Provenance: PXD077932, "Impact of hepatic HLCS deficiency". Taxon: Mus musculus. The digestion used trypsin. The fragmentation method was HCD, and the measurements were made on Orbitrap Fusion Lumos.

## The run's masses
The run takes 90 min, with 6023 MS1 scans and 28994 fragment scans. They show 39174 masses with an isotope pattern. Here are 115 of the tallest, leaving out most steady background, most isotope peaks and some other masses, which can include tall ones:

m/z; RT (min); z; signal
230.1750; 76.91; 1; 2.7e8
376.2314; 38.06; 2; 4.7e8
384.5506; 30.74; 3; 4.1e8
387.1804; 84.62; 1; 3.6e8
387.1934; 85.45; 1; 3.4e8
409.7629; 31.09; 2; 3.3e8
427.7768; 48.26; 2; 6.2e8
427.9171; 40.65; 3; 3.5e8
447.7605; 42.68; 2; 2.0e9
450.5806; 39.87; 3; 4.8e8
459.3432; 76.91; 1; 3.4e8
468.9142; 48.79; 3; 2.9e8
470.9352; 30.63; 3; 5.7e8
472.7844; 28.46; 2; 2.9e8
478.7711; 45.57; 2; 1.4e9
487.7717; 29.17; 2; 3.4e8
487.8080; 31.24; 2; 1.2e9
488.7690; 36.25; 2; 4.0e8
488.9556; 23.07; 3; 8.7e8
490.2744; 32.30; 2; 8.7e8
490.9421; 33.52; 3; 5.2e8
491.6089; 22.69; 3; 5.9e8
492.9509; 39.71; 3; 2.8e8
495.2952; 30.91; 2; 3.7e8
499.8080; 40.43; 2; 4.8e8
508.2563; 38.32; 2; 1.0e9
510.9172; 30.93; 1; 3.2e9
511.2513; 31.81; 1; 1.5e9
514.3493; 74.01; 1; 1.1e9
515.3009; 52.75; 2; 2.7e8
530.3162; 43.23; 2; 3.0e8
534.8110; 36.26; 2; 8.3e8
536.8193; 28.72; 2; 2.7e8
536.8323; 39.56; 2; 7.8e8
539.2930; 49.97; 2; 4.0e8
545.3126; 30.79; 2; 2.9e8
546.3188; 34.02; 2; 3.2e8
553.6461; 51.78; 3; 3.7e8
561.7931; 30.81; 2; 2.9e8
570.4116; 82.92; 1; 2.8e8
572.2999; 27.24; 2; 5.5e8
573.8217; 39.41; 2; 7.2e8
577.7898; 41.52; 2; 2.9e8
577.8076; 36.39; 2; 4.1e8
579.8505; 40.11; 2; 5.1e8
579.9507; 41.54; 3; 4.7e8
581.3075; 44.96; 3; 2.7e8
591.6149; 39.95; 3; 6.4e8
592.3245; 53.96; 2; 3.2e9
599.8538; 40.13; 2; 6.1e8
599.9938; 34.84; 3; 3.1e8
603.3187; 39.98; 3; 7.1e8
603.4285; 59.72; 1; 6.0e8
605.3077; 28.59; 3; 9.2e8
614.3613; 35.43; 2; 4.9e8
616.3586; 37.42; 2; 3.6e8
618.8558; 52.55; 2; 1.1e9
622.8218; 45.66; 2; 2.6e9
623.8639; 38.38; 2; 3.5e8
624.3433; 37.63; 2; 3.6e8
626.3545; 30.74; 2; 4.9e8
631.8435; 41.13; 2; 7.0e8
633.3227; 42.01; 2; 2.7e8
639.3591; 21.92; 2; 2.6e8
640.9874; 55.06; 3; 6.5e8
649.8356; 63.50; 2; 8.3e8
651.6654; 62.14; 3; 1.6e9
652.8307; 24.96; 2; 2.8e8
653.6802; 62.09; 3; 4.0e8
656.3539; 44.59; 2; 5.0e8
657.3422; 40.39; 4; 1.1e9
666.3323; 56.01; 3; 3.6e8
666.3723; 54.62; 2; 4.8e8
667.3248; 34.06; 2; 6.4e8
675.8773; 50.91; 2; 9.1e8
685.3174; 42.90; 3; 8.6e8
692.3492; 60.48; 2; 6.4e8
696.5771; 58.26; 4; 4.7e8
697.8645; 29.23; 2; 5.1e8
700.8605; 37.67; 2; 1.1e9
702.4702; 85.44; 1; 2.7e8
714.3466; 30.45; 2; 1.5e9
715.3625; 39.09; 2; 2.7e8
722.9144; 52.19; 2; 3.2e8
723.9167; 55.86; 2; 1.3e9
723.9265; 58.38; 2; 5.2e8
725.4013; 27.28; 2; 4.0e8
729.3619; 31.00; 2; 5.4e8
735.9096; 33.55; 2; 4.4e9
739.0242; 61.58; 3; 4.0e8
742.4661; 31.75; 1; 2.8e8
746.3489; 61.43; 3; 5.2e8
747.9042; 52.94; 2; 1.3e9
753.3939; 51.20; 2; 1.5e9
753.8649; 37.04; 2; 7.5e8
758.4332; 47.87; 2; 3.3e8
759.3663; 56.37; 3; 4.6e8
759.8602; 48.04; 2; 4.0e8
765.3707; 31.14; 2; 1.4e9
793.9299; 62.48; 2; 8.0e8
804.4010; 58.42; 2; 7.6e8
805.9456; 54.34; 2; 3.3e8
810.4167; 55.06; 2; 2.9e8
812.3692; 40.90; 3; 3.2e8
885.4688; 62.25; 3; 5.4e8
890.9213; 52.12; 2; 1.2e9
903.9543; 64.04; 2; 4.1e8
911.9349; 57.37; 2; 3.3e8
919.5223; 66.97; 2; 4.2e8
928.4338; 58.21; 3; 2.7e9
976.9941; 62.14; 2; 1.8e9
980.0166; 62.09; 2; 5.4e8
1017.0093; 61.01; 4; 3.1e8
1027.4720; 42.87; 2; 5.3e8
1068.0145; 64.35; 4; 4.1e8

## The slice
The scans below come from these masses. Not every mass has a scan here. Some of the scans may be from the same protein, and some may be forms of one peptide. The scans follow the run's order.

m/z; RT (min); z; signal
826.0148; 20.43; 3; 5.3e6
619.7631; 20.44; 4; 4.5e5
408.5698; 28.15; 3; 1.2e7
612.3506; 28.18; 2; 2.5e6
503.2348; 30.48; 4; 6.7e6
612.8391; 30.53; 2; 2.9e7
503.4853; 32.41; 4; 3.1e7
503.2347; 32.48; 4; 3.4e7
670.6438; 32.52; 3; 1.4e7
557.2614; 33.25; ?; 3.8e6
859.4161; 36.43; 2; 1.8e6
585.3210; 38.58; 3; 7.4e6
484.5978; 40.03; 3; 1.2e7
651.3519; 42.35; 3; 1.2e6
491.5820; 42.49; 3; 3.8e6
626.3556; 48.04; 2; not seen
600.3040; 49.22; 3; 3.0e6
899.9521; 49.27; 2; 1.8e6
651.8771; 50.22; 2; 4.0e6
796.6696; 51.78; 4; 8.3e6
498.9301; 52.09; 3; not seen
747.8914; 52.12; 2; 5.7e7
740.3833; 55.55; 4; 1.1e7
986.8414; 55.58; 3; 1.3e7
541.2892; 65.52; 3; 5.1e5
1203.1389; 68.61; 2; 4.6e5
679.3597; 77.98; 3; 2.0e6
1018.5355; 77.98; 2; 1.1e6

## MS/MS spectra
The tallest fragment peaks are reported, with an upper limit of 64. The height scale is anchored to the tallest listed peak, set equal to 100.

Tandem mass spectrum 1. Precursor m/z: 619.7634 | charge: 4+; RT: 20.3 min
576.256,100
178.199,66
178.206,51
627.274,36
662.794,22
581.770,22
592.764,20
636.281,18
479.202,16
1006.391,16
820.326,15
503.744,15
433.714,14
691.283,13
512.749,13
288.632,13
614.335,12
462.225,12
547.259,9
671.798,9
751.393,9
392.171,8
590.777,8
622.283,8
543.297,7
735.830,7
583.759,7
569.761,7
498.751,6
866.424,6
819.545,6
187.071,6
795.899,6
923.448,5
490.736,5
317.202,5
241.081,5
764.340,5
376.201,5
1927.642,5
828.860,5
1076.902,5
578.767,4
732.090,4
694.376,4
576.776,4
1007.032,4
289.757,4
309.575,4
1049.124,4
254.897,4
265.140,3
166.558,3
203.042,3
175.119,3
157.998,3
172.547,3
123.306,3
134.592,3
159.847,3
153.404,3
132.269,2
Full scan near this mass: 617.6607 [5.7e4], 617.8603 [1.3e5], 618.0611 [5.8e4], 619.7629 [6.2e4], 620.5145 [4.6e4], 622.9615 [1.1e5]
Annotation:
  175.119 y1 +R
  392.171 y3 +C(cam)G
  479.202 y4 +S
  576.256 y5 +P
  288.632 y5++
  691.283 y6 +D
  820.326 y7 +E
  1006.391 y9 +GE
  317.202 b1 +(tmt)-S
  543.297 b3 +PE
  614.335 b4 +A
  751.393 b5 +H
  376.201 b5++
  866.424 b6 +D
  433.714 b6++
  923.448 b7 +G
  462.225 b7++
  512.749 b8++ +T
  592.764 b9++ +C(cam)
  636.281 b10++ +S
  671.798 b11++ +A
  735.830 b12++ +Q
  764.340 b13++ +G
  828.860 b14++ +E
  503.744 b8-H2O++
  583.759 b9-H2O++
  627.274 b10-H2O++
  662.794 b11-H2O++
  187.071 int GE
Candidate: (tmt)-SPEAHDGTC(cam)SAQGEEDPSC(cam)GR
Conf.: 99%

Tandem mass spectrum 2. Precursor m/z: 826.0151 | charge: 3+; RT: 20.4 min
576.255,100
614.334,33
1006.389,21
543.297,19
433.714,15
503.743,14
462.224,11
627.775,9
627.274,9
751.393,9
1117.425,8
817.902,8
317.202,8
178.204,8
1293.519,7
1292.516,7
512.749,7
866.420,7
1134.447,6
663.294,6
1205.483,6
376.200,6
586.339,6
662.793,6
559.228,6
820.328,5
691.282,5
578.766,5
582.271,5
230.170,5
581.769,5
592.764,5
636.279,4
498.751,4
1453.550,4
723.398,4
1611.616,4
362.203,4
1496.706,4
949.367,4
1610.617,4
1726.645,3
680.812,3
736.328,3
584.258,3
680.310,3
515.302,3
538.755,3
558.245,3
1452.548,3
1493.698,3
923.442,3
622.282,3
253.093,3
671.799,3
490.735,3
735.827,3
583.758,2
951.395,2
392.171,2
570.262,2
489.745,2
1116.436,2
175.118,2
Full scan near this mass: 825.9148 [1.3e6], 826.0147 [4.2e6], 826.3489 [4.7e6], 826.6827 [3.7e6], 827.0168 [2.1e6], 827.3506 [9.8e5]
The same neutral mass as scan 1, in a different charge state and at about the same time. The peaks in common include that scan's b11++, b12++, y1, y3, y5, y6, y7 and y9.
Annotation:
  175.118 y1 +R
  392.171 y3 +C(cam)G
  576.255 y5 +PS
  691.282 y6 +D
  820.328 y7 +E
  949.367 y8 +E
  1006.389 y9 +G
  1134.447 y10 +Q
  1205.483 y11 +A
  1292.516 y12 +S
  1452.548 y13 +C(cam)
  1610.617 y15 +GT
  317.202 b1 +(tmt)-S
  543.297 b3 +PE
  614.334 b4 +A
  751.393 b5 +H
  376.200 b5++
  866.420 b6 +D
  433.714 b6++
  923.442 b7 +G
  462.224 b7++
  512.749 b8++ +T
  592.764 b9++ +C(cam)
  636.279 b10++ +S
  671.799 b11++ +A
  735.827 b12++ +Q
  558.245 y5-H2O
  559.228 y5-NH3
  1116.436 y10-H2O
  1117.425 y10-NH3
  503.743 b8-H2O++
  583.758 b9-H2O++
  627.274 b10-H2O++
  662.793 b11-H2O++
  515.302 a3
  586.339 a4
  723.398 a5
  253.093 int HD
  230.170 cleaved tag
  584.258 b9-H2O++ iso1
  627.775 b10-H2O++ iso1
  663.294 b11-H2O++ iso1
  736.328 b12++ iso1
  1293.519 y12 iso1
  1453.550 y13 iso1
  1611.616 y15 iso1
Candidate: (tmt)-SPEAHDGTC(cam)SAQGEEDPSC(cam)GR
Conf.: 99%

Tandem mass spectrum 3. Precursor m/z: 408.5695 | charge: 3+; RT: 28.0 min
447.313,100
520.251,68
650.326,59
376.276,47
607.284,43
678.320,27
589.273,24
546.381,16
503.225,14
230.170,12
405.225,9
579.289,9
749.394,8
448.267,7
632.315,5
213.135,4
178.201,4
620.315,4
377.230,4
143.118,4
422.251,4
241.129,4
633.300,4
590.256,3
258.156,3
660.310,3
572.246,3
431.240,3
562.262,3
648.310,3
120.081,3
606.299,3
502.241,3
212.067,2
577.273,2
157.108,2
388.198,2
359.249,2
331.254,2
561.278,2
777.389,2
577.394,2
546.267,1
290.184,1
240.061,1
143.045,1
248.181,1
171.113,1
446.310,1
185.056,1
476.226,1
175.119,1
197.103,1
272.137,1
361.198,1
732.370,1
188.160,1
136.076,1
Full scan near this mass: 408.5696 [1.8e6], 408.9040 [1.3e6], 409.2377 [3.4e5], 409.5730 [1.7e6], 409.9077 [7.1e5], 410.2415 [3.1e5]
Annotation:
  376.276 y1 +K(tmt)
  447.313 y2 +A
  546.381 y3 +V
  258.156 b2 +RT
  405.225 b3 +F
  520.251 b4 +D
  607.284 b5 +S
  678.320 b6 +A
  777.389 b7 +V
  359.249 y1-NH3
  241.129 b2-NH3
  388.198 b3-NH3
  502.241 b4-H2O
  503.225 b4-NH3
  589.273 b5-H2O
  590.256 b5-NH3
  660.310 b6-H2O
  377.230 a3
  579.289 a5
  650.326 a6
  749.394 a7
  143.118 int AV-CO
  171.113 int AV
  120.081 imm F
  230.170 cleaved tag
Candidate: RTFDSAVAK(tmt)
Conf.: 99%

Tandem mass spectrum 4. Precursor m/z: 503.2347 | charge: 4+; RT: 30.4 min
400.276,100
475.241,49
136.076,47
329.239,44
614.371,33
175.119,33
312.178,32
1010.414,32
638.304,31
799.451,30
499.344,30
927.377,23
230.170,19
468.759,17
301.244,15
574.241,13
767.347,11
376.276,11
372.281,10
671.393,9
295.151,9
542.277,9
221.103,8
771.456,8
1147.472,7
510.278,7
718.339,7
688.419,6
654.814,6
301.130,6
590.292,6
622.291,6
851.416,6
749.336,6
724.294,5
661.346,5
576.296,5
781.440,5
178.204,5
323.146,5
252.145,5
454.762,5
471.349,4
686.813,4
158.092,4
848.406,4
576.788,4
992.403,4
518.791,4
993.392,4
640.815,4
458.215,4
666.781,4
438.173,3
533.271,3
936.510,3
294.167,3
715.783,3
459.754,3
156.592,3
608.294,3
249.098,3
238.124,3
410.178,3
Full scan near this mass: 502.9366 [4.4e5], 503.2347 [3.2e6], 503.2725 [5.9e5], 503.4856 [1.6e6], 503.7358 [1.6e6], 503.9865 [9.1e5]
Annotation:
  175.119 y1 +R
  312.178 y2 +H
  156.592 y2++
  475.241 y3 +Y
  238.124 y3++
  638.304 y4 +Y
  767.347 y5 +E
  927.377 y6 +C(cam)
  329.239 b1 +(tmt)-V
  400.276 b2 +A
  499.344 b3 +V
  614.371 b4 +N(deam)
  671.393 b5 +G
  799.451 b6 +Q
  936.510 b7 +H
  468.759 b7++
  542.277 b8++ +M(ox)
  622.291 b9++ +C(cam)
  686.813 b10++ +E
  158.092 y1-NH3
  294.167 y2-H2O
  295.151 y2-NH3
  458.215 y3-NH3
  749.336 y5-H2O
  1010.414 y7-CH4SO
  1147.472 y8-CH4SO
  781.440 b6-H2O
  459.754 b7-H2O++
  533.271 b8-H2O++
  301.244 a1
  372.281 a2
  471.349 a3
  771.456 a6
  301.130 int YH
  323.146 int GQH
  438.173 int N(deam)GQH
  136.076 imm Y
  230.170 cleaved tag
Candidate: (tmt)-VAVN(deam)GQHM(ox)C(cam)EYYHR
Conf.: 99%

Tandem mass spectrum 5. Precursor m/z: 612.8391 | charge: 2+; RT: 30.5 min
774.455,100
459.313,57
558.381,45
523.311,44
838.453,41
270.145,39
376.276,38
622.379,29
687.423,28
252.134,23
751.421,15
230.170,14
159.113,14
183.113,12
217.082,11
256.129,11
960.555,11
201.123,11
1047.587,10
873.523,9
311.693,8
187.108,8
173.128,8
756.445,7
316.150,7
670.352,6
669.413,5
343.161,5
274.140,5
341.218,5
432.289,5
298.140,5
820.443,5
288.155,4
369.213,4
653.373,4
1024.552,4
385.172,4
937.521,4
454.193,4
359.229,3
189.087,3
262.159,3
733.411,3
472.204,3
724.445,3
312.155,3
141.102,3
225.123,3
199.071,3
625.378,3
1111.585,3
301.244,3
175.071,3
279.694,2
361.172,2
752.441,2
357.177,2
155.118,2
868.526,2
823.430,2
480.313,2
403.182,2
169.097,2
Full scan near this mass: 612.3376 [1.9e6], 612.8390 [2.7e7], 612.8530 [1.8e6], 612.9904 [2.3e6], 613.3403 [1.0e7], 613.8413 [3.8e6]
Annotation:
  376.276 y1 +K(tmt)
  523.311 y2 +M(ox)
  622.379 y3 +V
  751.421 y4 +E
  838.453 y5 +S
  937.521 y6 +V
  1024.552 y7 +S
  1111.585 y8 +S
  201.123 b2 +IS
  288.155 b3 +S
  459.313 y2-CH4SO
  558.381 y3-CH4SO
  687.423 y4-CH4SO
  733.411 y4-H2O
  774.455 y5-CH4SO
  820.443 y5-H2O
  873.523 y6-CH4SO
  960.555 y7-CH4SO
  1047.587 y8-CH4SO
  183.113 b2-H2O
  270.145 b3-H2O
  369.213 b4-H2O
  173.128 a2
  256.129 int SSV-H2O
  274.140 int SSV
  298.140 int VSE-H2O
  316.150 int VSE
  361.172 int SSVS
  403.182 int SVSE
  230.170 cleaved tag
Candidate: ISSVSEVM(ox)K(tmt)
Conf.: 99%

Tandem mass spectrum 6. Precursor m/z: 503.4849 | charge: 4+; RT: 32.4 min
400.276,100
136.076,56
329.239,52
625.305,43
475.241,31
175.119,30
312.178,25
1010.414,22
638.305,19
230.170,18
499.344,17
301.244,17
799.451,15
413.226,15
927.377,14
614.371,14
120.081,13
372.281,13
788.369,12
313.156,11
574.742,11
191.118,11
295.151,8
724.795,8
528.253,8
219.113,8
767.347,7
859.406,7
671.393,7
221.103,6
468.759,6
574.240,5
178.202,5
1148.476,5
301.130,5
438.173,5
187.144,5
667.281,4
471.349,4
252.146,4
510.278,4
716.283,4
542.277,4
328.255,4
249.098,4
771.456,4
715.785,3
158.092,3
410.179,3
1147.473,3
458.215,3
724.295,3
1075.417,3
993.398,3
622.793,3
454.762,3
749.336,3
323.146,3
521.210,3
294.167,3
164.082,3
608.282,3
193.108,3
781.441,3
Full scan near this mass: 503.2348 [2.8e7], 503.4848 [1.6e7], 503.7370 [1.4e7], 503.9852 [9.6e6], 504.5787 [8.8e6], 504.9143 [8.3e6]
Annotation:
  175.119 y1 +R
  312.178 y2 +H
  475.241 y3 +Y
  638.305 y4 +Y
  767.347 y5 +E
  927.377 y6 +C(cam)
  329.239 b1 +(tmt)-V
  400.276 b2 +A
  499.344 b3 +V
  614.371 b4 +N(deam)
  671.393 b5 +G
  799.451 b6 +Q
  468.759 b7++ +H
  542.277 b8++ +M(ox)
  158.092 y1-NH3
  294.167 y2-H2O
  295.151 y2-NH3
  458.215 y3-NH3
  749.336 y5-H2O
  1010.414 y7-CH4SO
  1147.473 y8-CH4SO
  781.441 b6-H2O
  301.244 a1
  372.281 a2
  471.349 a3
  771.456 a6
  301.130 int YH
  323.146 int GQH
  438.173 int N(deam)GQH
  136.076 imm Y
  230.170 cleaved tag
  1148.476 y8-CH4SO iso1
Candidate: (tmt)-VAVN(deam)GQHM(ox)C(cam)EYYHR via the M+1 peak
Conf.: 90%

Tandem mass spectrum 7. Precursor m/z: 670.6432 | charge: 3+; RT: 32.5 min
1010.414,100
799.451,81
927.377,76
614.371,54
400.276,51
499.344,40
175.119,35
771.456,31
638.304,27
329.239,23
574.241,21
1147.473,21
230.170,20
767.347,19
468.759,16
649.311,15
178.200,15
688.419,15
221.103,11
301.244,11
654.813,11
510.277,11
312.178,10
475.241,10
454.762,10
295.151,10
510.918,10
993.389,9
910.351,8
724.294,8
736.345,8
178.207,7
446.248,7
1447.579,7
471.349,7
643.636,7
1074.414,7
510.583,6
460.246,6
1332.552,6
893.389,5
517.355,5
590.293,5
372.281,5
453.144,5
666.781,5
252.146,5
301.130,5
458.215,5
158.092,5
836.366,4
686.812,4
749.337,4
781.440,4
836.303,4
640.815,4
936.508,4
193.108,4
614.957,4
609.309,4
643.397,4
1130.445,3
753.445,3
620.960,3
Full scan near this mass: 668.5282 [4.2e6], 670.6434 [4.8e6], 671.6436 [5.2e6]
Same neutral mass as scan 4, at another charge, but 2 min later. The peaks in common include that scan's b7++, b10++, y1, y2, y3, y4, y5 and y6.
Annotation:
  175.119 y1 +R
  312.178 y2 +H
  475.241 y3 +Y
  638.304 y4 +Y
  767.347 y5 +E
  927.377 y6 +C(cam)
  1074.414 y7 +M(ox)
  329.239 b1 +(tmt)-V
  400.276 b2 +A
  499.344 b3 +V
  614.371 b4 +N(deam)
  799.451 b6 +GQ
  936.508 b7 +H
  468.759 b7++
  686.812 b10++ +M(ox)C(cam)E
  158.092 y1-NH3
  295.151 y2-NH3
  458.215 y3-NH3
  749.337 y5-H2O
  910.351 y6-NH3
  1010.414 y7-CH4SO
  1147.473 y8-CH4SO
  1332.552 y10-CH4SO
  1447.579 y11-CH4SO
  781.440 b6-H2O
  460.246 b7-NH3++
  301.244 a1
  372.281 a2
  471.349 a3
  771.456 a6
  649.311 precursor-CH4SO+++
  301.130 int YH
  453.144 int C(cam)EY
  230.170 cleaved tag
Candidate: (tmt)-VAVN(deam)GQHM(ox)C(cam)EYYHR
Conf.: 99%

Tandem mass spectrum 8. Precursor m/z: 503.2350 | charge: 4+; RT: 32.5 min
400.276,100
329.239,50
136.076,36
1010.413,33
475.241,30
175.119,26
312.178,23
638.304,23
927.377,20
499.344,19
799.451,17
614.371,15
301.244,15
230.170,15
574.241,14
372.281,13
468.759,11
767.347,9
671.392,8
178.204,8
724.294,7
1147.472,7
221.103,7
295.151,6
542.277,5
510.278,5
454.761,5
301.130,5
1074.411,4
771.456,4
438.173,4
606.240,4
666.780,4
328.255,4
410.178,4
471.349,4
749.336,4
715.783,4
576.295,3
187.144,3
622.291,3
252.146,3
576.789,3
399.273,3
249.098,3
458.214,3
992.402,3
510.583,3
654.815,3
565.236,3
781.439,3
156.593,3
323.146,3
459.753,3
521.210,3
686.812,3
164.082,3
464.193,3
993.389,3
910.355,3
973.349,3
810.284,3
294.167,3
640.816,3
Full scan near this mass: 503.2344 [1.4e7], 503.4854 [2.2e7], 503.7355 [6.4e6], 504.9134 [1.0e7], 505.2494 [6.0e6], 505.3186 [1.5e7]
The same precursor as scan 4, but 2 min later. Recurring here: scan 4's b10++, y1, y2, y2++, y3, y4, y5 and y6.
Annotation:
  175.119 y1 +R
  312.178 y2 +H
  156.593 y2++
  475.241 y3 +Y
  638.304 y4 +Y
  767.347 y5 +E
  927.377 y6 +C(cam)
  464.193 y6++
  1074.411 y7 +M(ox)
  606.240 y8++ +H
  329.239 b1 +(tmt)-V
  400.276 b2 +A
  499.344 b3 +V
  614.371 b4 +N(deam)
  671.392 b5 +G
  799.451 b6 +Q
  468.759 b7++ +H
  542.277 b8++ +M(ox)
  622.291 b9++ +C(cam)
  686.812 b10++ +E
  294.167 y2-H2O
  295.151 y2-NH3
  458.214 y3-NH3
  749.336 y5-H2O
  910.355 y6-NH3
  1010.413 y7-CH4SO
  1147.472 y8-CH4SO
  574.241 y8-CH4SO++
  781.439 b6-H2O
  459.753 b7-H2O++
  301.244 a1
  372.281 a2
  471.349 a3
  771.456 a6
  301.130 int YH
  323.146 int GQH
  438.173 int N(deam)GQH
  136.076 imm Y
  230.170 cleaved tag
Candidate: (tmt)-VAVN(deam)GQHM(ox)C(cam)EYYHR
Conf.: 99%

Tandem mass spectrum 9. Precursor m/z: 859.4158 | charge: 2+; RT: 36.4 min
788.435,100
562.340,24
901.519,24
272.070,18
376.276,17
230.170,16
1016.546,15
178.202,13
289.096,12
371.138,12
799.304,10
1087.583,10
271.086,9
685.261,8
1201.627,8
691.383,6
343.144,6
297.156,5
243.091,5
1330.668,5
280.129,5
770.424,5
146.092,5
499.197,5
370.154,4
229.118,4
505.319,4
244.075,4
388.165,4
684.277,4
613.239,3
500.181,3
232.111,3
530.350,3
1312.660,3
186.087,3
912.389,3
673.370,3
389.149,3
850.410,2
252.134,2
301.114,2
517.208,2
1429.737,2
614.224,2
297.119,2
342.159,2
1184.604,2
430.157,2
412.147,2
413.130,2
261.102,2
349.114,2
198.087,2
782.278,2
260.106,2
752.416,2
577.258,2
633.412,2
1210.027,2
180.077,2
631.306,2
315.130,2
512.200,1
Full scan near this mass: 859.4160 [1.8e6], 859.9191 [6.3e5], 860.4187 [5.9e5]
Annotation:
  376.276 y1 +K(tmt)
  505.319 y2 +E
  562.340 y3 +G
  691.383 y4 +E
  788.435 y5 +P
  901.519 y6 +L
  1016.546 y7 +D
  1087.583 y8 +A
  1201.627 y9 +N
  1330.668 y10 +E
  1429.737 y11 +V
  289.096 b2 +QC(cam)
  388.165 b3 +V
  517.208 b4 +E
  673.370 y4-H2O
  770.424 y5-H2O
  1184.604 y9-NH3
  1312.660 y10-H2O
  271.086 b2-H2O
  272.070 b2-NH3
  370.154 b3-H2O
  371.138 b3-NH3
  499.197 b4-H2O
  500.181 b4-NH3
  613.239 b5-H2O
  614.224 b5-NH3
  684.277 b6-H2O
  685.261 b6-NH3
  799.304 b7-H2O
  912.389 b8-H2O
  261.102 a2
  850.410 precursor-H2O++
  186.087 int NA
  229.118 int VE
  232.111 int C(cam)V-CO
  260.106 int C(cam)V
  297.119 int ENA-H2O
  301.114 int NAD
  315.130 int ENA
  389.149 int C(cam)VE
  430.157 int ENAD
  230.170 cleaved tag
Candidate: QC(cam)VENADLPEGEK(tmt)
Conf.: 99%

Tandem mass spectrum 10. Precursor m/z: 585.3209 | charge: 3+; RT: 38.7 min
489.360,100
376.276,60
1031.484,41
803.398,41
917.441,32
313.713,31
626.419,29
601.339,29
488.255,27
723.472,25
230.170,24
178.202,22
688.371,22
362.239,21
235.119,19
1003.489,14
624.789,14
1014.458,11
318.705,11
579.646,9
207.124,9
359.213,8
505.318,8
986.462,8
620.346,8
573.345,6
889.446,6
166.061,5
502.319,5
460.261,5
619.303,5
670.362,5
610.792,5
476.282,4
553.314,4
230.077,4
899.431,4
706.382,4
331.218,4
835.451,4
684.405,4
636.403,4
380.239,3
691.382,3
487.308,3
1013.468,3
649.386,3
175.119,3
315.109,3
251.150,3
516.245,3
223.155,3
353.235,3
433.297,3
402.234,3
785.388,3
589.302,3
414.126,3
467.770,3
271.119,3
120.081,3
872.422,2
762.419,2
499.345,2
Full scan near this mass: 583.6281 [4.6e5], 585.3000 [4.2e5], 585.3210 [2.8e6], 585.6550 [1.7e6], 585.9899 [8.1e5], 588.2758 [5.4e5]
Annotation:
  376.276 y1 +K(tmt)
  489.360 y2 +L
  626.419 y3 +H
  313.713 y3++
  723.472 y4 +P
  362.239 y4++
  476.282 y6++ +NN
  359.213 b1 +(tmt)-E
  488.255 b2 +E
  601.339 b3 +I
  688.371 b4 +S
  803.398 b5 +D
  917.441 b6 +N
  1031.484 b7 +N
  467.770 y6-NH3++
  670.362 b4-H2O
  785.388 b5-H2O
  899.431 b6-H2O
  1013.468 b7-H2O
  1014.458 b7-NH3
  624.789 b9-NH3++
  331.218 a1
  460.261 a2
  573.345 a3
  889.446 a6
  1003.489 a7
  579.646 precursor-NH3+++
  207.124 int PH-CO
  223.155 int HL-CO
  230.077 int DN
  235.119 int PH
  251.150 int HL
  230.170 cleaved tag
Candidate: (tmt)-EEISDNNPHLK(tmt)
Conf.: 99%

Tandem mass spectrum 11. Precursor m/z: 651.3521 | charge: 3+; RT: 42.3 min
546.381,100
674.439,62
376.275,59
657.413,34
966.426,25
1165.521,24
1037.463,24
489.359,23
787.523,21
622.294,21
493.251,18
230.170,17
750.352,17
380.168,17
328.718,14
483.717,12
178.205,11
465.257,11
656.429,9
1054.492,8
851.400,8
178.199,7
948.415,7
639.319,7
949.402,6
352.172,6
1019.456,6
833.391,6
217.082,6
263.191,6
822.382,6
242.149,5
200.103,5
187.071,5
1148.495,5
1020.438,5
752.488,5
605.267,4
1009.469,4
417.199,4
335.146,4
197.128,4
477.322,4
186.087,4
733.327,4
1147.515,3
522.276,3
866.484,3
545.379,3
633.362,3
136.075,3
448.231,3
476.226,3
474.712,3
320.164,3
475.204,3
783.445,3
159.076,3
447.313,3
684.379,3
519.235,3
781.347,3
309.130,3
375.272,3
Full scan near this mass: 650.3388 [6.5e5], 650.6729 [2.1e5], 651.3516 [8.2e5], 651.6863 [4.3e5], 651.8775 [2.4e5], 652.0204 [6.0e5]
Annotation:
  376.275 y1 +K(tmt)
  489.359 y2 +L
  546.381 y3 +G
  674.439 y4 +Q
  787.523 y5 +I
  186.087 b2 +AN
  380.168 b4 +GH
  493.251 b5 +L
  622.294 b6 +E
  750.352 b7 +Q
  851.400 b8 +T
  966.426 b9 +D
  483.717 b9++
  1037.463 b10 +A
  519.235 b10++
  1165.521 b11 +Q
  656.429 y4-H2O
  657.413 y4-NH3
  476.226 b5-NH3
  605.267 b6-NH3
  733.327 b7-NH3
  833.391 b8-H2O
  417.199 b8-H2O++
  948.415 b9-H2O
  949.402 b9-NH3
  474.712 b9-H2O++
  475.204 b9-NH3++
  1019.456 b10-H2O
  1020.438 b10-NH3
  1147.515 b11-H2O
  1148.495 b11-NH3
  352.172 a4
  465.257 a5
  1009.469 a10
  159.076 int DA-CO
  187.071 int DA
  200.103 int AQ
  217.082 int TD
  242.149 int QI
  309.130 int NGH
  230.170 cleaved tag
Candidate: ANGHLEQTDAQIQGLK(tmt)
Conf.: 99%

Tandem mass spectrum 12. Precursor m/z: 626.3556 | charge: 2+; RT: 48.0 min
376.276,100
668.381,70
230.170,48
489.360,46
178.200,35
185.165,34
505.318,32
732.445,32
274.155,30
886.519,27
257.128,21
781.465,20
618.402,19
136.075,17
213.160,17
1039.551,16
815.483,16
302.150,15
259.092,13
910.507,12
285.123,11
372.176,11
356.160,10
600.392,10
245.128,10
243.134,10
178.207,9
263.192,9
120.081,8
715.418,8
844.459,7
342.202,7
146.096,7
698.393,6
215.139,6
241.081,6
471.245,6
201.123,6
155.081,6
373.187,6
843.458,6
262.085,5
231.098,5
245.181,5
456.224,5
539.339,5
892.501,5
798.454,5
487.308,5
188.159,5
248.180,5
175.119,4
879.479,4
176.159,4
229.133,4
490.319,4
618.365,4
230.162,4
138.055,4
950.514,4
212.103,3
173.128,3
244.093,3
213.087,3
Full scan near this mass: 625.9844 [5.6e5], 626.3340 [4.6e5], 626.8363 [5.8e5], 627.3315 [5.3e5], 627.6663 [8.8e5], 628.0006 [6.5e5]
Annotation:
  376.276 y1 +K(tmt)
  505.318 y2 +E
  668.381 y3 +Y
  781.465 y4 +I
  910.507 y5 +E
  1039.551 y6 +E
  213.160 b2 +VI
  342.202 b3 +E
  471.245 b4 +E
  487.308 y2-H2O
  892.501 y5-H2O
  185.165 a2
  372.176 int IEE
  136.075 imm Y
  230.170 cleaved tag
Candidate: VIEEIYEK(tmt)
Conf.: 99%

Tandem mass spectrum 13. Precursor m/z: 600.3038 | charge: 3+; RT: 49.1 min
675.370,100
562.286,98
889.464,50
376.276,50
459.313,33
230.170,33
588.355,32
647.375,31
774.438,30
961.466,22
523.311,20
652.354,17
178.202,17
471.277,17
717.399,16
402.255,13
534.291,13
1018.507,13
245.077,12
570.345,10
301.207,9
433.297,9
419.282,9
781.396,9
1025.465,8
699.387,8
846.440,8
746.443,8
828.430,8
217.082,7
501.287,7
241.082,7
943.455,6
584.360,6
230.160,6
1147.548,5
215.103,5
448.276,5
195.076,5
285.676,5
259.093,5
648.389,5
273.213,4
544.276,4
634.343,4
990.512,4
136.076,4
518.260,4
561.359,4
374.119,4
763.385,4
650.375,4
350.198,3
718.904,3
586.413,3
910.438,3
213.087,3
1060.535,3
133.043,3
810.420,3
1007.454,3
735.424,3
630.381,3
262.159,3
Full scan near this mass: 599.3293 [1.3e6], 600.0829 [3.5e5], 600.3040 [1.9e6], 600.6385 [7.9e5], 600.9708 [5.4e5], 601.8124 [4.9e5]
Annotation:
  376.276 y1 +K(tmt)
  523.311 y2 +M(ox)
  262.159 y2++
  652.354 y3 +E
  781.396 y4 +E
  910.438 y5 +E
  1025.465 y6 +D
  301.207 b1 +(tmt)-A
  402.255 b2 +T
  562.286 b3 +C(cam)
  675.370 b4 +L
  774.438 b5 +V
  889.464 b6 +D
  1018.507 b7 +E
  1147.548 b8 +E
  459.313 y2-CH4SO
  230.160 y2-CH4SO++
  588.355 y3-CH4SO
  634.343 y3-H2O
  717.399 y4-CH4SO
  763.385 y4-H2O
  846.440 y5-CH4SO
  961.466 y6-CH4SO
  1007.454 y6-H2O
  1060.535 y7-CH4SO
  544.276 b3-H2O
  273.213 a1
  534.291 a3
  647.375 a4
  746.443 a5
  990.512 a7
  215.103 int VD
  217.082 int DE-CO
  241.082 int EE-H2O
  245.077 int DE
  259.093 int EE
  374.119 int DEE
  133.043 imm C(cam)
  230.170 cleaved tag
Candidate: (tmt)-ATC(cam)LVDEEEM(ox)K(tmt)
Conf.: 99%

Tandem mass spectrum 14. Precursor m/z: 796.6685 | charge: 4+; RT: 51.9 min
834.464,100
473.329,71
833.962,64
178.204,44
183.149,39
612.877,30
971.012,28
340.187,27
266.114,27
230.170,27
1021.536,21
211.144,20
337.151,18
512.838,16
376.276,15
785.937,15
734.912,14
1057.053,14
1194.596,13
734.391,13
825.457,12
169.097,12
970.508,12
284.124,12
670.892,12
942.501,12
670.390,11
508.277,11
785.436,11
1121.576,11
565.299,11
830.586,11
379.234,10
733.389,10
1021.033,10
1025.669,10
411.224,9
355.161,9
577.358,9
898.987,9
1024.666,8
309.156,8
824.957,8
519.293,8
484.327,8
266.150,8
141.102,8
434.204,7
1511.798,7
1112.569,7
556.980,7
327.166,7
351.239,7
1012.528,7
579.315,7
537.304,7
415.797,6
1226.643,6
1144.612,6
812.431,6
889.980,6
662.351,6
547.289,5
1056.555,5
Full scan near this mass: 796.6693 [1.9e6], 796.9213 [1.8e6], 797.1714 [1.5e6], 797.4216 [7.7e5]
Annotation:
  376.276 y1 +K(tmt)
  473.329 y2 +P
  830.586 y3 +K(tmt)
  415.797 y3++
  484.327 y4++ +H
  1024.666 y5 +G
  512.838 y5++
  577.358 y6++ +E
  612.877 y7++ +A
  670.390 y8++ +D
  734.912 y9++ +E
  785.436 y10++ +T
  833.962 y11++ +P
  970.508 y14++ +GSE
  1021.033 y15++ +T
  1056.555 y16++ +A
  284.124 b3 +EGP
  355.161 b4 +A
  565.299 b6 +PI
  662.351 b7 +P
  733.389 b8 +A
  824.957 y11-H2O++
  825.457 y11-NH3++
  1012.528 y15-NH3++
  1112.569 y17-NH3++
  266.114 b3-H2O
  337.151 b4-H2O
  434.204 b5-H2O
  547.289 b6-H2O
  812.431 b9-H2O
  1226.643 b13-H2O
  327.166 a4
  537.304 a6
  141.102 int PA-CO
  169.097 int PA
  183.149 int PI-CO
  211.144 int PI
  266.150 int PAP
  340.187 int PLE
  379.234 int PAPI
  411.224 int APLE
  508.277 int PAPLE
  579.315 int PAPLEA
  230.170 cleaved tag
  670.892 y8++ iso1
  785.937 y10++ iso1
  834.464 y11++ iso1
  1021.536 y15++ iso1
  1025.669 y5 iso1
Candidate: EGPAPIPAPLEATGSEPTEDAEGHK(tmt)PK(tmt)
Conf.: 99%

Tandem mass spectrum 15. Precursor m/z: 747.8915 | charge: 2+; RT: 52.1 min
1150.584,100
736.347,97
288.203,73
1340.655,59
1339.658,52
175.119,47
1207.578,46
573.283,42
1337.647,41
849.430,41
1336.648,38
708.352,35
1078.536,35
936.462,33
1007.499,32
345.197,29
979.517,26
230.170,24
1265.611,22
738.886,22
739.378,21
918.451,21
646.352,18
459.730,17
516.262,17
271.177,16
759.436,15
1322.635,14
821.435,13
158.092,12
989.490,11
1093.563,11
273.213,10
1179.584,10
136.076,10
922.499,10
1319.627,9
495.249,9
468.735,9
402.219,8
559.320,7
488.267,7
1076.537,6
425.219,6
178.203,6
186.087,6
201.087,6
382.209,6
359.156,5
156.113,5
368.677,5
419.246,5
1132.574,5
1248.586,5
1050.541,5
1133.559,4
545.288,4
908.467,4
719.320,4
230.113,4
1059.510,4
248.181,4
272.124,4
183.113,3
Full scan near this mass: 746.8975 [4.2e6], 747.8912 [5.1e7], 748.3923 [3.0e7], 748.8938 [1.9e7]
Annotation:
  175.119 y1 +R
  288.203 y2 +L
  559.320 y5 +AAE
  646.352 y6 +S
  759.436 y7 +I
  922.499 y8 +Y
  979.517 y9 +G
  1093.563 y10 +N
  1150.584 y11 +G
  345.197 b1 +(tmt)-D
  402.219 b2 +G
  516.262 b3 +N
  573.283 b4 +G
  736.347 b5 +Y
  849.430 b6 +I
  936.462 b7 +S
  1007.499 b8 +A
  1078.536 b9 +A
  1207.578 b10 +E
  158.092 y1-NH3
  271.177 y2-NH3
  1076.537 y10-NH3
  1132.574 y11-H2O
  1133.559 y11-NH3
  719.320 b5-NH3
  918.451 b7-H2O
  989.490 b8-H2O
  488.267 a3
  545.288 a4
  708.352 a5
  821.435 a6
  908.467 a7
  1050.541 a9
  1179.584 a10
  738.886 precursor-H2O++
  739.378 precursor-NH3++
  201.087 int AE
  230.113 int SAA
  272.124 int AAE
  359.156 int SAAE
  136.076 imm Y
  230.170 cleaved tag
Candidate: (tmt)-DGNGYISAAELR
Conf.: 99%

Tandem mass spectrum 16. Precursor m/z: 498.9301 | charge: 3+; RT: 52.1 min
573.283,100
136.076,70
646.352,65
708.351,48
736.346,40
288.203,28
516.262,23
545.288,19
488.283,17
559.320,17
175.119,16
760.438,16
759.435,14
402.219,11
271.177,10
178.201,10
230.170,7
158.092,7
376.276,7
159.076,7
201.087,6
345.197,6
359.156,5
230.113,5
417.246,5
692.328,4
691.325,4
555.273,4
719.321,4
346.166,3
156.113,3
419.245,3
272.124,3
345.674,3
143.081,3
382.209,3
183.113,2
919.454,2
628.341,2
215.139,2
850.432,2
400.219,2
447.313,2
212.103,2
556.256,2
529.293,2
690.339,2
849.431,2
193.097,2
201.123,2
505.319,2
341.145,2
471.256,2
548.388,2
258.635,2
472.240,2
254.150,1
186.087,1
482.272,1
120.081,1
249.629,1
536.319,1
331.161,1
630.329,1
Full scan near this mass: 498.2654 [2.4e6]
Same neutral mass as scan 15, in a different charge state and at about the same time. The peaks in common include that scan's b4, b5, b6, y1, y2, y5, y6 and y7.
Annotation:
  175.119 y1 +R
  288.203 y2 +L
  417.246 y3 +E
  488.283 y4 +A
  559.320 y5 +A
  646.352 y6 +S
  759.435 y7 +I
  345.197 b1 +(tmt)-D
  402.219 b2 +G
  516.262 b3 +N
  573.283 b4 +G
  736.346 b5 +Y
  849.431 b6 +I
  158.092 y1-NH3
  271.177 y2-NH3
  400.219 y3-NH3
  471.256 y4-NH3
  628.341 y6-H2O
  555.273 b4-H2O
  556.256 b4-NH3
  719.321 b5-NH3
  545.288 a4
  708.351 a5
  143.081 int AA
  159.076 int SA
  183.113 int IS-H2O
  201.087 int AE
  201.123 int IS
  212.103 int SAA-H2O
  230.113 int SAA
  272.124 int AAE
  359.156 int SAAE
  136.076 imm Y
  230.170 cleaved tag
Candidate: (tmt)-DGNGYISAAELR
Conf.: 99%

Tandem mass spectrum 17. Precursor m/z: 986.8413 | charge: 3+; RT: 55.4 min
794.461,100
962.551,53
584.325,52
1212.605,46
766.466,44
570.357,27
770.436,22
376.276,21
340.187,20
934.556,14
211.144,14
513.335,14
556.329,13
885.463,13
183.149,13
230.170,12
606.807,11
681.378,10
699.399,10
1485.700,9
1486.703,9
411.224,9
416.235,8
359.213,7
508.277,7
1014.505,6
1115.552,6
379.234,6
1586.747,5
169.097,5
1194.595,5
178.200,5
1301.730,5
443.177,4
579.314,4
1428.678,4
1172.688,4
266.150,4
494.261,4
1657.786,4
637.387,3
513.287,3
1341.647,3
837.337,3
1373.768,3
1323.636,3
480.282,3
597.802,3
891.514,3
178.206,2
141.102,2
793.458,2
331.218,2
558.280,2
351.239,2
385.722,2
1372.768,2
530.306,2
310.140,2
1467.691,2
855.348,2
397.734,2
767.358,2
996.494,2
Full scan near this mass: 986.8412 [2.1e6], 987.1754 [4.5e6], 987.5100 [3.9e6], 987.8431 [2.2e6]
Annotation:
  376.276 y1 +K(tmt)
  513.335 y2 +H
  570.357 y3 +G
  699.399 y4 +E
  770.436 y5 +A
  385.722 y5++
  885.463 y6 +D
  1014.505 y7 +E
  1115.552 y8 +T
  558.280 y8++
  1212.605 y9 +P
  606.807 y9++
  1341.647 y10 +E
  1428.678 y11 +S
  1485.700 y12 +G
  1586.747 y13 +T
  1657.786 y14 +A
  359.213 b1 +(tmt)-E
  416.235 b2 +G
  513.287 b3 +P
  584.325 b4 +A
  681.378 b5 +P
  794.461 b6 +I
  891.514 b7 +P
  962.551 b8 +A
  1172.688 b10 +PL
  1301.730 b11 +E
  1372.768 b12 +A
  996.494 y7-H2O
  1194.595 y9-H2O
  597.802 y9-H2O++
  1323.636 y10-H2O
  1467.691 y12-H2O
  331.218 a1
  556.329 a4
  766.466 a6
  934.556 a8
  141.102 int PA-CO
  169.097 int PA
  183.149 int PI-CO
  211.144 int PI
  266.150 int PAP
  340.187 int PLE
  379.234 int PAPI
  411.224 int APLE
  443.177 int PTED
  508.277 int PAPLE
  579.314 int PAPLEA
  230.170 cleaved tag
  1373.768 b12 iso1
  1486.703 y12 iso1
Candidate: (tmt)-EGPAPIPAPLEATGSEPTEDAEGHK(tmt)
Conf.: 99%

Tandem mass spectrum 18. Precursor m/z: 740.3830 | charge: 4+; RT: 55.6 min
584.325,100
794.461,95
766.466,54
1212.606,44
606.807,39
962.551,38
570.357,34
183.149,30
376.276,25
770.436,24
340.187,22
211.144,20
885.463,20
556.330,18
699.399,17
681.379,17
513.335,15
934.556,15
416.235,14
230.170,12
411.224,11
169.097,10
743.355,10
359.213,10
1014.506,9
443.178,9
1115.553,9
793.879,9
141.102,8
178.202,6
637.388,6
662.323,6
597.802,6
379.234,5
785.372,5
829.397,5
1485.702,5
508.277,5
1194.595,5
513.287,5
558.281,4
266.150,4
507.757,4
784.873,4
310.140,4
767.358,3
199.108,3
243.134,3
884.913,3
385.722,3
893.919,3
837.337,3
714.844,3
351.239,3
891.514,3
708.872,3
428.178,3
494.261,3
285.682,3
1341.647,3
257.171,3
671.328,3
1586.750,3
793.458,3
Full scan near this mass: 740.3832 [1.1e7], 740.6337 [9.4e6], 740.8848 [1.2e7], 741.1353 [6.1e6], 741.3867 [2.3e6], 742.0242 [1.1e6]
Same neutral mass as scan 17, at another charge and at about the same time. Shared peaks include that scan's y7, y8, y8++, y9, y9++, y10, y12 and y13.
Annotation:
  376.276 y1 +K(tmt)
  513.335 y2 +H
  257.171 y2++
  570.357 y3 +G
  285.682 y3++
  699.399 y4 +E
  770.436 y5 +A
  385.722 y5++
  885.463 y6 +D
  1014.506 y7 +E
  507.757 y7++
  1115.553 y8 +T
  558.281 y8++
  1212.606 y9 +P
  606.807 y9++
  1341.647 y10 +E
  671.328 y10++
  714.844 y11++ +S
  1485.702 y12 +G
  743.355 y12++
  1586.750 y13 +T
  793.879 y13++
  829.397 y14++ +A
  893.919 y15++ +E
  359.213 b1 +(tmt)-E
  416.235 b2 +G
  513.287 b3 +P
  584.325 b4 +A
  681.379 b5 +P
  794.461 b6 +I
  891.514 b7 +P
  962.551 b8 +A
  1194.595 y9-H2O
  597.802 y9-H2O++
  662.323 y10-H2O++
  784.873 y13-H2O++
  785.372 y13-NH3++
  884.913 y15-H2O++
  556.330 a4
  766.466 a6
  934.556 a8
  141.102 int PA-CO
  169.097 int PA
  183.149 int PI-CO
  199.108 int PT
  211.144 int PI
  243.134 int LE
  266.150 int PAP
  340.187 int PLE
  379.234 int PAPI
  411.224 int APLE
  443.178 int PTED
  508.277 int PAPLE
  230.170 cleaved tag
Candidate: (tmt)-EGPAPIPAPLEATGSEPTEDAEGHK(tmt)
Conf.: 99%

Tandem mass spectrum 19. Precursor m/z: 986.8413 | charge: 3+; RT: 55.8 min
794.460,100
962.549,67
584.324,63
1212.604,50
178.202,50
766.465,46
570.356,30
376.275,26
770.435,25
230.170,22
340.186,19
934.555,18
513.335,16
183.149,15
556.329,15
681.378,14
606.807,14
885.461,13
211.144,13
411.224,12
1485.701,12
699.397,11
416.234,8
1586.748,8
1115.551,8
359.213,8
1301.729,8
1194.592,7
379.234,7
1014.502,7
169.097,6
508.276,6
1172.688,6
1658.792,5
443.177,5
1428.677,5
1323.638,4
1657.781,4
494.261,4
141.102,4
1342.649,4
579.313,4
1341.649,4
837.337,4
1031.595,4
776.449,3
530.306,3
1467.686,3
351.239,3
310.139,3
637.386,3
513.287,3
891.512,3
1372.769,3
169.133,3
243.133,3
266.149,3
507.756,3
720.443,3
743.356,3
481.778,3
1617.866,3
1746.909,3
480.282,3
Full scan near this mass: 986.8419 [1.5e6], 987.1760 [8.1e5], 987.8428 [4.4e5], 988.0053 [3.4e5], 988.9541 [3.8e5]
Same precursor as scan 17 and at about the same time. Shared peaks include scan 17's y8, y9, y9++, y10, y11, y12, y13 and y14.
Annotation:
  376.275 y1 +K(tmt)
  513.335 y2 +H
  570.356 y3 +G
  699.397 y4 +E
  770.435 y5 +A
  885.461 y6 +D
  1014.502 y7 +E
  507.756 y7++
  1115.551 y8 +T
  1212.604 y9 +P
  606.807 y9++
  1341.649 y10 +E
  1428.677 y11 +S
  1485.701 y12 +G
  743.356 y12++
  1586.748 y13 +T
  1657.781 y14 +A
  359.213 b1 +(tmt)-E
  416.234 b2 +G
  513.287 b3 +P
  584.324 b4 +A
  681.378 b5 +P
  794.460 b6 +I
  891.512 b7 +P
  962.549 b8 +A
  1172.688 b10 +PL
  1301.729 b11 +E
  1372.769 b12 +A
  1617.866 b15 +TGS
  1746.909 b16 +E
  1194.592 y9-H2O
  1323.638 y10-H2O
  1467.686 y12-H2O
  776.449 b6-H2O
  556.329 a4
  766.465 a6
  934.555 a8
  141.102 int PA-CO
  169.097 int PA
  183.149 int PI-CO
  211.144 int PI
  243.133 int LE
  266.149 int PAP
  340.186 int PLE
  379.234 int PAPI
  411.224 int APLE
  443.177 int PTED
  508.276 int PAPLE
  579.313 int PAPLEA
  230.170 cleaved tag
  1342.649 y10 iso1
  1658.792 y14 iso1
Candidate: (tmt)-EGPAPIPAPLEATGSEPTEDAEGHK(tmt)
Conf.: 99%

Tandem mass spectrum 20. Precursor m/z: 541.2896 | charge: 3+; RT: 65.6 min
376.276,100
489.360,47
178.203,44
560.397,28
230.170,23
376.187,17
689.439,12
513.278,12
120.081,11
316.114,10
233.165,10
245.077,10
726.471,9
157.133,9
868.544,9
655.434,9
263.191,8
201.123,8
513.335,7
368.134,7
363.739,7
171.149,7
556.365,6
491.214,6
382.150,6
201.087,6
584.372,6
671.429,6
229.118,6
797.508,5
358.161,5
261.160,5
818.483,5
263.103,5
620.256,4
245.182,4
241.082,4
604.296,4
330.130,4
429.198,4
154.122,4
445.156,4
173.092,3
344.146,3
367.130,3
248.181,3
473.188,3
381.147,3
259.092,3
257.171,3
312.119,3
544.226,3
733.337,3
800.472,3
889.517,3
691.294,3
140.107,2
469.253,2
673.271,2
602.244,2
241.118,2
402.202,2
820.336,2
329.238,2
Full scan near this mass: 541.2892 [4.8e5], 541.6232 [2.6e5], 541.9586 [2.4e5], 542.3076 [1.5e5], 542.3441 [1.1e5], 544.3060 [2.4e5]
Annotation:
  376.276 y1 +K(tmt)
  489.360 y2 +I
  245.182 y2++
  560.397 y3 +A
  689.439 y4 +E
  818.483 y5 +E
  889.517 y6 +A
  261.160 b2 +IF
  376.187 b3 +D
  604.296 b5 +ID
  733.337 b6 +E
  671.429 y4-H2O
  800.472 y5-H2O
  233.165 a2
  173.092 int EA-CO
  201.087 int EA
  201.123 int DI-CO
  229.118 int DI
  241.082 int EE-H2O
  245.077 int DE
  259.092 int EE
  263.103 int FD
  312.119 int EAE-H2O
  316.114 int DEA
  330.130 int EAE
  344.146 int DID
  358.161 int IDE
  429.198 int IDEA
  445.156 int DEAE
  473.188 int DIDE
  491.214 int FDID
  120.081 imm F
  230.170 cleaved tag
Candidate: IFDIDEAEEAIK(tmt)
Conf.: 99%

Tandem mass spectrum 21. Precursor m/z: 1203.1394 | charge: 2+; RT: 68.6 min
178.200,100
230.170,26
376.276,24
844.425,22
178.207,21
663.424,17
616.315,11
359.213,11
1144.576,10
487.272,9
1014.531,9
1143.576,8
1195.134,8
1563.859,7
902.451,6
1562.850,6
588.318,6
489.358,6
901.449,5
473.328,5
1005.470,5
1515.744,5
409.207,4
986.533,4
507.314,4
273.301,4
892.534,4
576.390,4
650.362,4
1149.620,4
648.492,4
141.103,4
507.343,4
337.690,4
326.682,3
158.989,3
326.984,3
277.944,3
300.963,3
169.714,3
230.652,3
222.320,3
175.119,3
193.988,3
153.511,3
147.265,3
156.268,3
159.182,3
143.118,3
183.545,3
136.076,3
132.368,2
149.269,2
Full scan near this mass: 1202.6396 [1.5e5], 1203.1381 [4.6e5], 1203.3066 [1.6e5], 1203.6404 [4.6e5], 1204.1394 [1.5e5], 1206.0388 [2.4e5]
Annotation:
  376.276 y1 +K(tmt)
  489.358 y2 +I
  576.390 y3 +S
  663.424 y4 +S
  1149.620 y8
  359.213 b1 +(tmt)-E
  487.272 b2 +Q
  616.315 b3 +E
  844.425 b5 +LD
  901.449 b6 +G
  1014.531 b7 +L
  1143.576 b8 +E
  588.318 a3
  986.533 a7
  230.170 cleaved tag
  1144.576 b8 iso1
Candidate: (tmt)-EQELDGLELEELDSSIK(tmt)
Conf.: 99%

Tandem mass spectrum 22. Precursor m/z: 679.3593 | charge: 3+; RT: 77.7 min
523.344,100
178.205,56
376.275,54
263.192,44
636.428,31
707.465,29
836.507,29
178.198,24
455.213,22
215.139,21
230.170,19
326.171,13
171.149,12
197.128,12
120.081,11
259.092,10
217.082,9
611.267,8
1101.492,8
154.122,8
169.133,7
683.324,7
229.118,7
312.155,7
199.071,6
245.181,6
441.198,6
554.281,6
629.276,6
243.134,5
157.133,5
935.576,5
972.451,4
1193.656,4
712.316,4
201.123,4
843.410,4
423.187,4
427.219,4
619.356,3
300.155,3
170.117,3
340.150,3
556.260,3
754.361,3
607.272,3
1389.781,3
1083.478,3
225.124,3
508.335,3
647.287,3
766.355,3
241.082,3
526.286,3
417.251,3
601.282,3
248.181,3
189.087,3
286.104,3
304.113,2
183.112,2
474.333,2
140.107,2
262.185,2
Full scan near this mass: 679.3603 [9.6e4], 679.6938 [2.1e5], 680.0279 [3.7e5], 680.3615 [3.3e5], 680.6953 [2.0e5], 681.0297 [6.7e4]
Annotation:
  376.275 y1 +K(tmt)
  523.344 y2 +F
  636.428 y3 +L
  707.465 y4 +A
  836.507 y5 +E
  935.576 y6 +V
  1193.656 y8 +EE
  1389.781 y10 +PV
  243.134 b2 +EI
  647.287 b6
  843.410 b8 +PV
  972.451 b9 +E
  1101.492 b10 +E
  225.124 b2-H2O
  312.155 b3-H2O
  441.198 b4-H2O
  629.276 b6-H2O
  1083.478 b10-H2O
  215.139 a2
  169.133 int PV-CO
  183.112 int IS-H2O
  189.087 int ST
  197.128 int PV
  199.071 int SE-H2O
  201.123 int IS
  217.082 int SE
  229.118 int VE
  241.082 int EE-H2O
  259.092 int EE
  286.104 int SES-H2O
  300.155 int VEA
  304.113 int SES
  326.171 int PVE
  427.219 int TPVE
  455.213 int PVEE
  554.281 int PVEEV
  683.324 int PVEEVE
  120.081 imm F
  230.170 cleaved tag
Candidate: EISESTPVEEVEALFK(tmt)
Conf.: 99%

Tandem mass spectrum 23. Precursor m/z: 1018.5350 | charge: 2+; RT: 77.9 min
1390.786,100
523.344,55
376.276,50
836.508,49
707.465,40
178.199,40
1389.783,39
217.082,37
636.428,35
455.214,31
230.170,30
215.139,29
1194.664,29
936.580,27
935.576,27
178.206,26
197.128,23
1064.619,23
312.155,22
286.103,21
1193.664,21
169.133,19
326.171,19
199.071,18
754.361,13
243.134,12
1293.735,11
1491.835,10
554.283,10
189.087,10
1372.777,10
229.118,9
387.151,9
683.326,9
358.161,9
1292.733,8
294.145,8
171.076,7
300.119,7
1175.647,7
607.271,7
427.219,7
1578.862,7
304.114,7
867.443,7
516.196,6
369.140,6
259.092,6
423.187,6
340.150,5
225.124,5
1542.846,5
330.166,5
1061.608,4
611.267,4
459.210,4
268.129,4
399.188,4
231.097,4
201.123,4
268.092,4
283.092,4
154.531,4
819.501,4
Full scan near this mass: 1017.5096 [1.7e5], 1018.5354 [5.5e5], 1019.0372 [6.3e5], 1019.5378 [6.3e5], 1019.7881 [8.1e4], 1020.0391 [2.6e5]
Same neutral mass as scan 22, in a different charge state and at about the same time. The peaks in common include scan 22's y1, y2, y3, y4, y5, y6, y8 and y10.
Annotation:
  376.276 y1 +K(tmt)
  523.344 y2 +F
  636.428 y3 +L
  707.465 y4 +A
  836.508 y5 +E
  935.576 y6 +V
  1064.619 y7 +E
  1193.664 y8 +E
  1292.733 y9 +V
  1389.783 y10 +P
  243.134 b2 +EI
  330.166 b3 +S
  459.210 b4 +E
  1175.647 y8-H2O
  225.124 b2-H2O
  312.155 b3-H2O
  215.139 a2
  169.133 int PV-CO
  171.076 int ST-H2O
  189.087 int ST
  197.128 int PV
  199.071 int SE-H2O
  201.123 int IS
  217.082 int SE
  229.118 int VE
  231.097 int EE-CO
  259.092 int EE
  286.103 int SES-H2O
  304.114 int SES
  326.171 int PVE
  340.150 int VEE-H2O
  358.161 int VEE
  427.219 int TPVE
  455.214 int PVEE
  554.283 int PVEEV
  683.326 int PVEEVE
  230.170 cleaved tag
  936.580 y6 iso1
  1194.664 y8 iso1
  1293.735 y9 iso1
Candidate: EISESTPVEEVEALFK(tmt)
Conf.: 99%

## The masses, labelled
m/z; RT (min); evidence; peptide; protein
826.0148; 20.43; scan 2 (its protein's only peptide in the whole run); (tmt)-SPEAHDGTC(cam)SAQGEEDPSC(cam)GR; Txndc15 (rests on one peptide)
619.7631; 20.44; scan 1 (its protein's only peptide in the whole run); (tmt)-SPEAHDGTC(cam)SAQGEEDPSC(cam)GR; Txndc15 (rests on one peptide)
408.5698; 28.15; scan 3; RTFDSAVAK(tmt); Immt
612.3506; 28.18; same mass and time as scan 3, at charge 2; RTFDSAVAK(tmt); Immt
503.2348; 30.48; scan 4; (tmt)-VAVN(deam)GQHM(ox)C(cam)EYYHR; Lgals9
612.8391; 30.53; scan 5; ISSVSEVM(ox)K(tmt); Immt
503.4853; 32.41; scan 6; (tmt)-VAVN(deam)GQHM(ox)C(cam)EYYHR via the M+1 peak; Lgals9
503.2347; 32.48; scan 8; (tmt)-VAVN(deam)GQHM(ox)C(cam)EYYHR; Lgals9
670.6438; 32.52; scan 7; (tmt)-VAVN(deam)GQHM(ox)C(cam)EYYHR; Lgals9
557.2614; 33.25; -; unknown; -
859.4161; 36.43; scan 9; QC(cam)VENADLPEGEK(tmt); Psmd1
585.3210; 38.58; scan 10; (tmt)-EEISDNNPHLK(tmt); Grpel1 (or a close relative)
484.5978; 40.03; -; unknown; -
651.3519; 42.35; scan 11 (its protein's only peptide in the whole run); ANGHLEQTDAQIQGLK(tmt); Clec4f (rests on one peptide)
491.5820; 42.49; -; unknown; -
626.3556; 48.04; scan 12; VIEEIYEK(tmt); Aqr
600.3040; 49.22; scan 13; (tmt)-ATC(cam)LVDEEEM(ox)K(tmt); Itih1
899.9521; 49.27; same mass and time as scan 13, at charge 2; (tmt)-ATC(cam)LVDEEEM(ox)K(tmt); Itih1
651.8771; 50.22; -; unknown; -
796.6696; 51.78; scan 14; EGPAPIPAPLEATGSEPTEDAEGHK(tmt)PK(tmt); Pdzk1
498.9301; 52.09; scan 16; (tmt)-DGNGYISAAELR; Calm1
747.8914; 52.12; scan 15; (tmt)-DGNGYISAAELR; Calm1
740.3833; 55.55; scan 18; (tmt)-EGPAPIPAPLEATGSEPTEDAEGHK(tmt); Pdzk1
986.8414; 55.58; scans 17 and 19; (tmt)-EGPAPIPAPLEATGSEPTEDAEGHK(tmt); Pdzk1
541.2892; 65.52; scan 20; IFDIDEAEEAIK(tmt); Eif2s2
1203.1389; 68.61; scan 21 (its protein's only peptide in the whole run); (tmt)-EQELDGLELEELDSSIK(tmt); Abca8b (rests on one peptide)
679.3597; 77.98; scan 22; EISESTPVEEVEALFK(tmt); Larp4b
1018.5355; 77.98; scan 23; EISESTPVEEVEALFK(tmt); Larp4b

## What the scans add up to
- Scans 3 and 5: 2 peptides of MICOS complex subunit Mic60 (Immt, Q8CAQ8). These scans cover residues 111-119 and 442-450 of its 757 residues.
- Scans 14, 17, 18 and 19: 2 peptides of Na(+)/H(+) exchange regulatory cofactor NHE-RF3 (Pdzk1, Q9JIL4). These scans cover residues 351-377 of its 519 residues.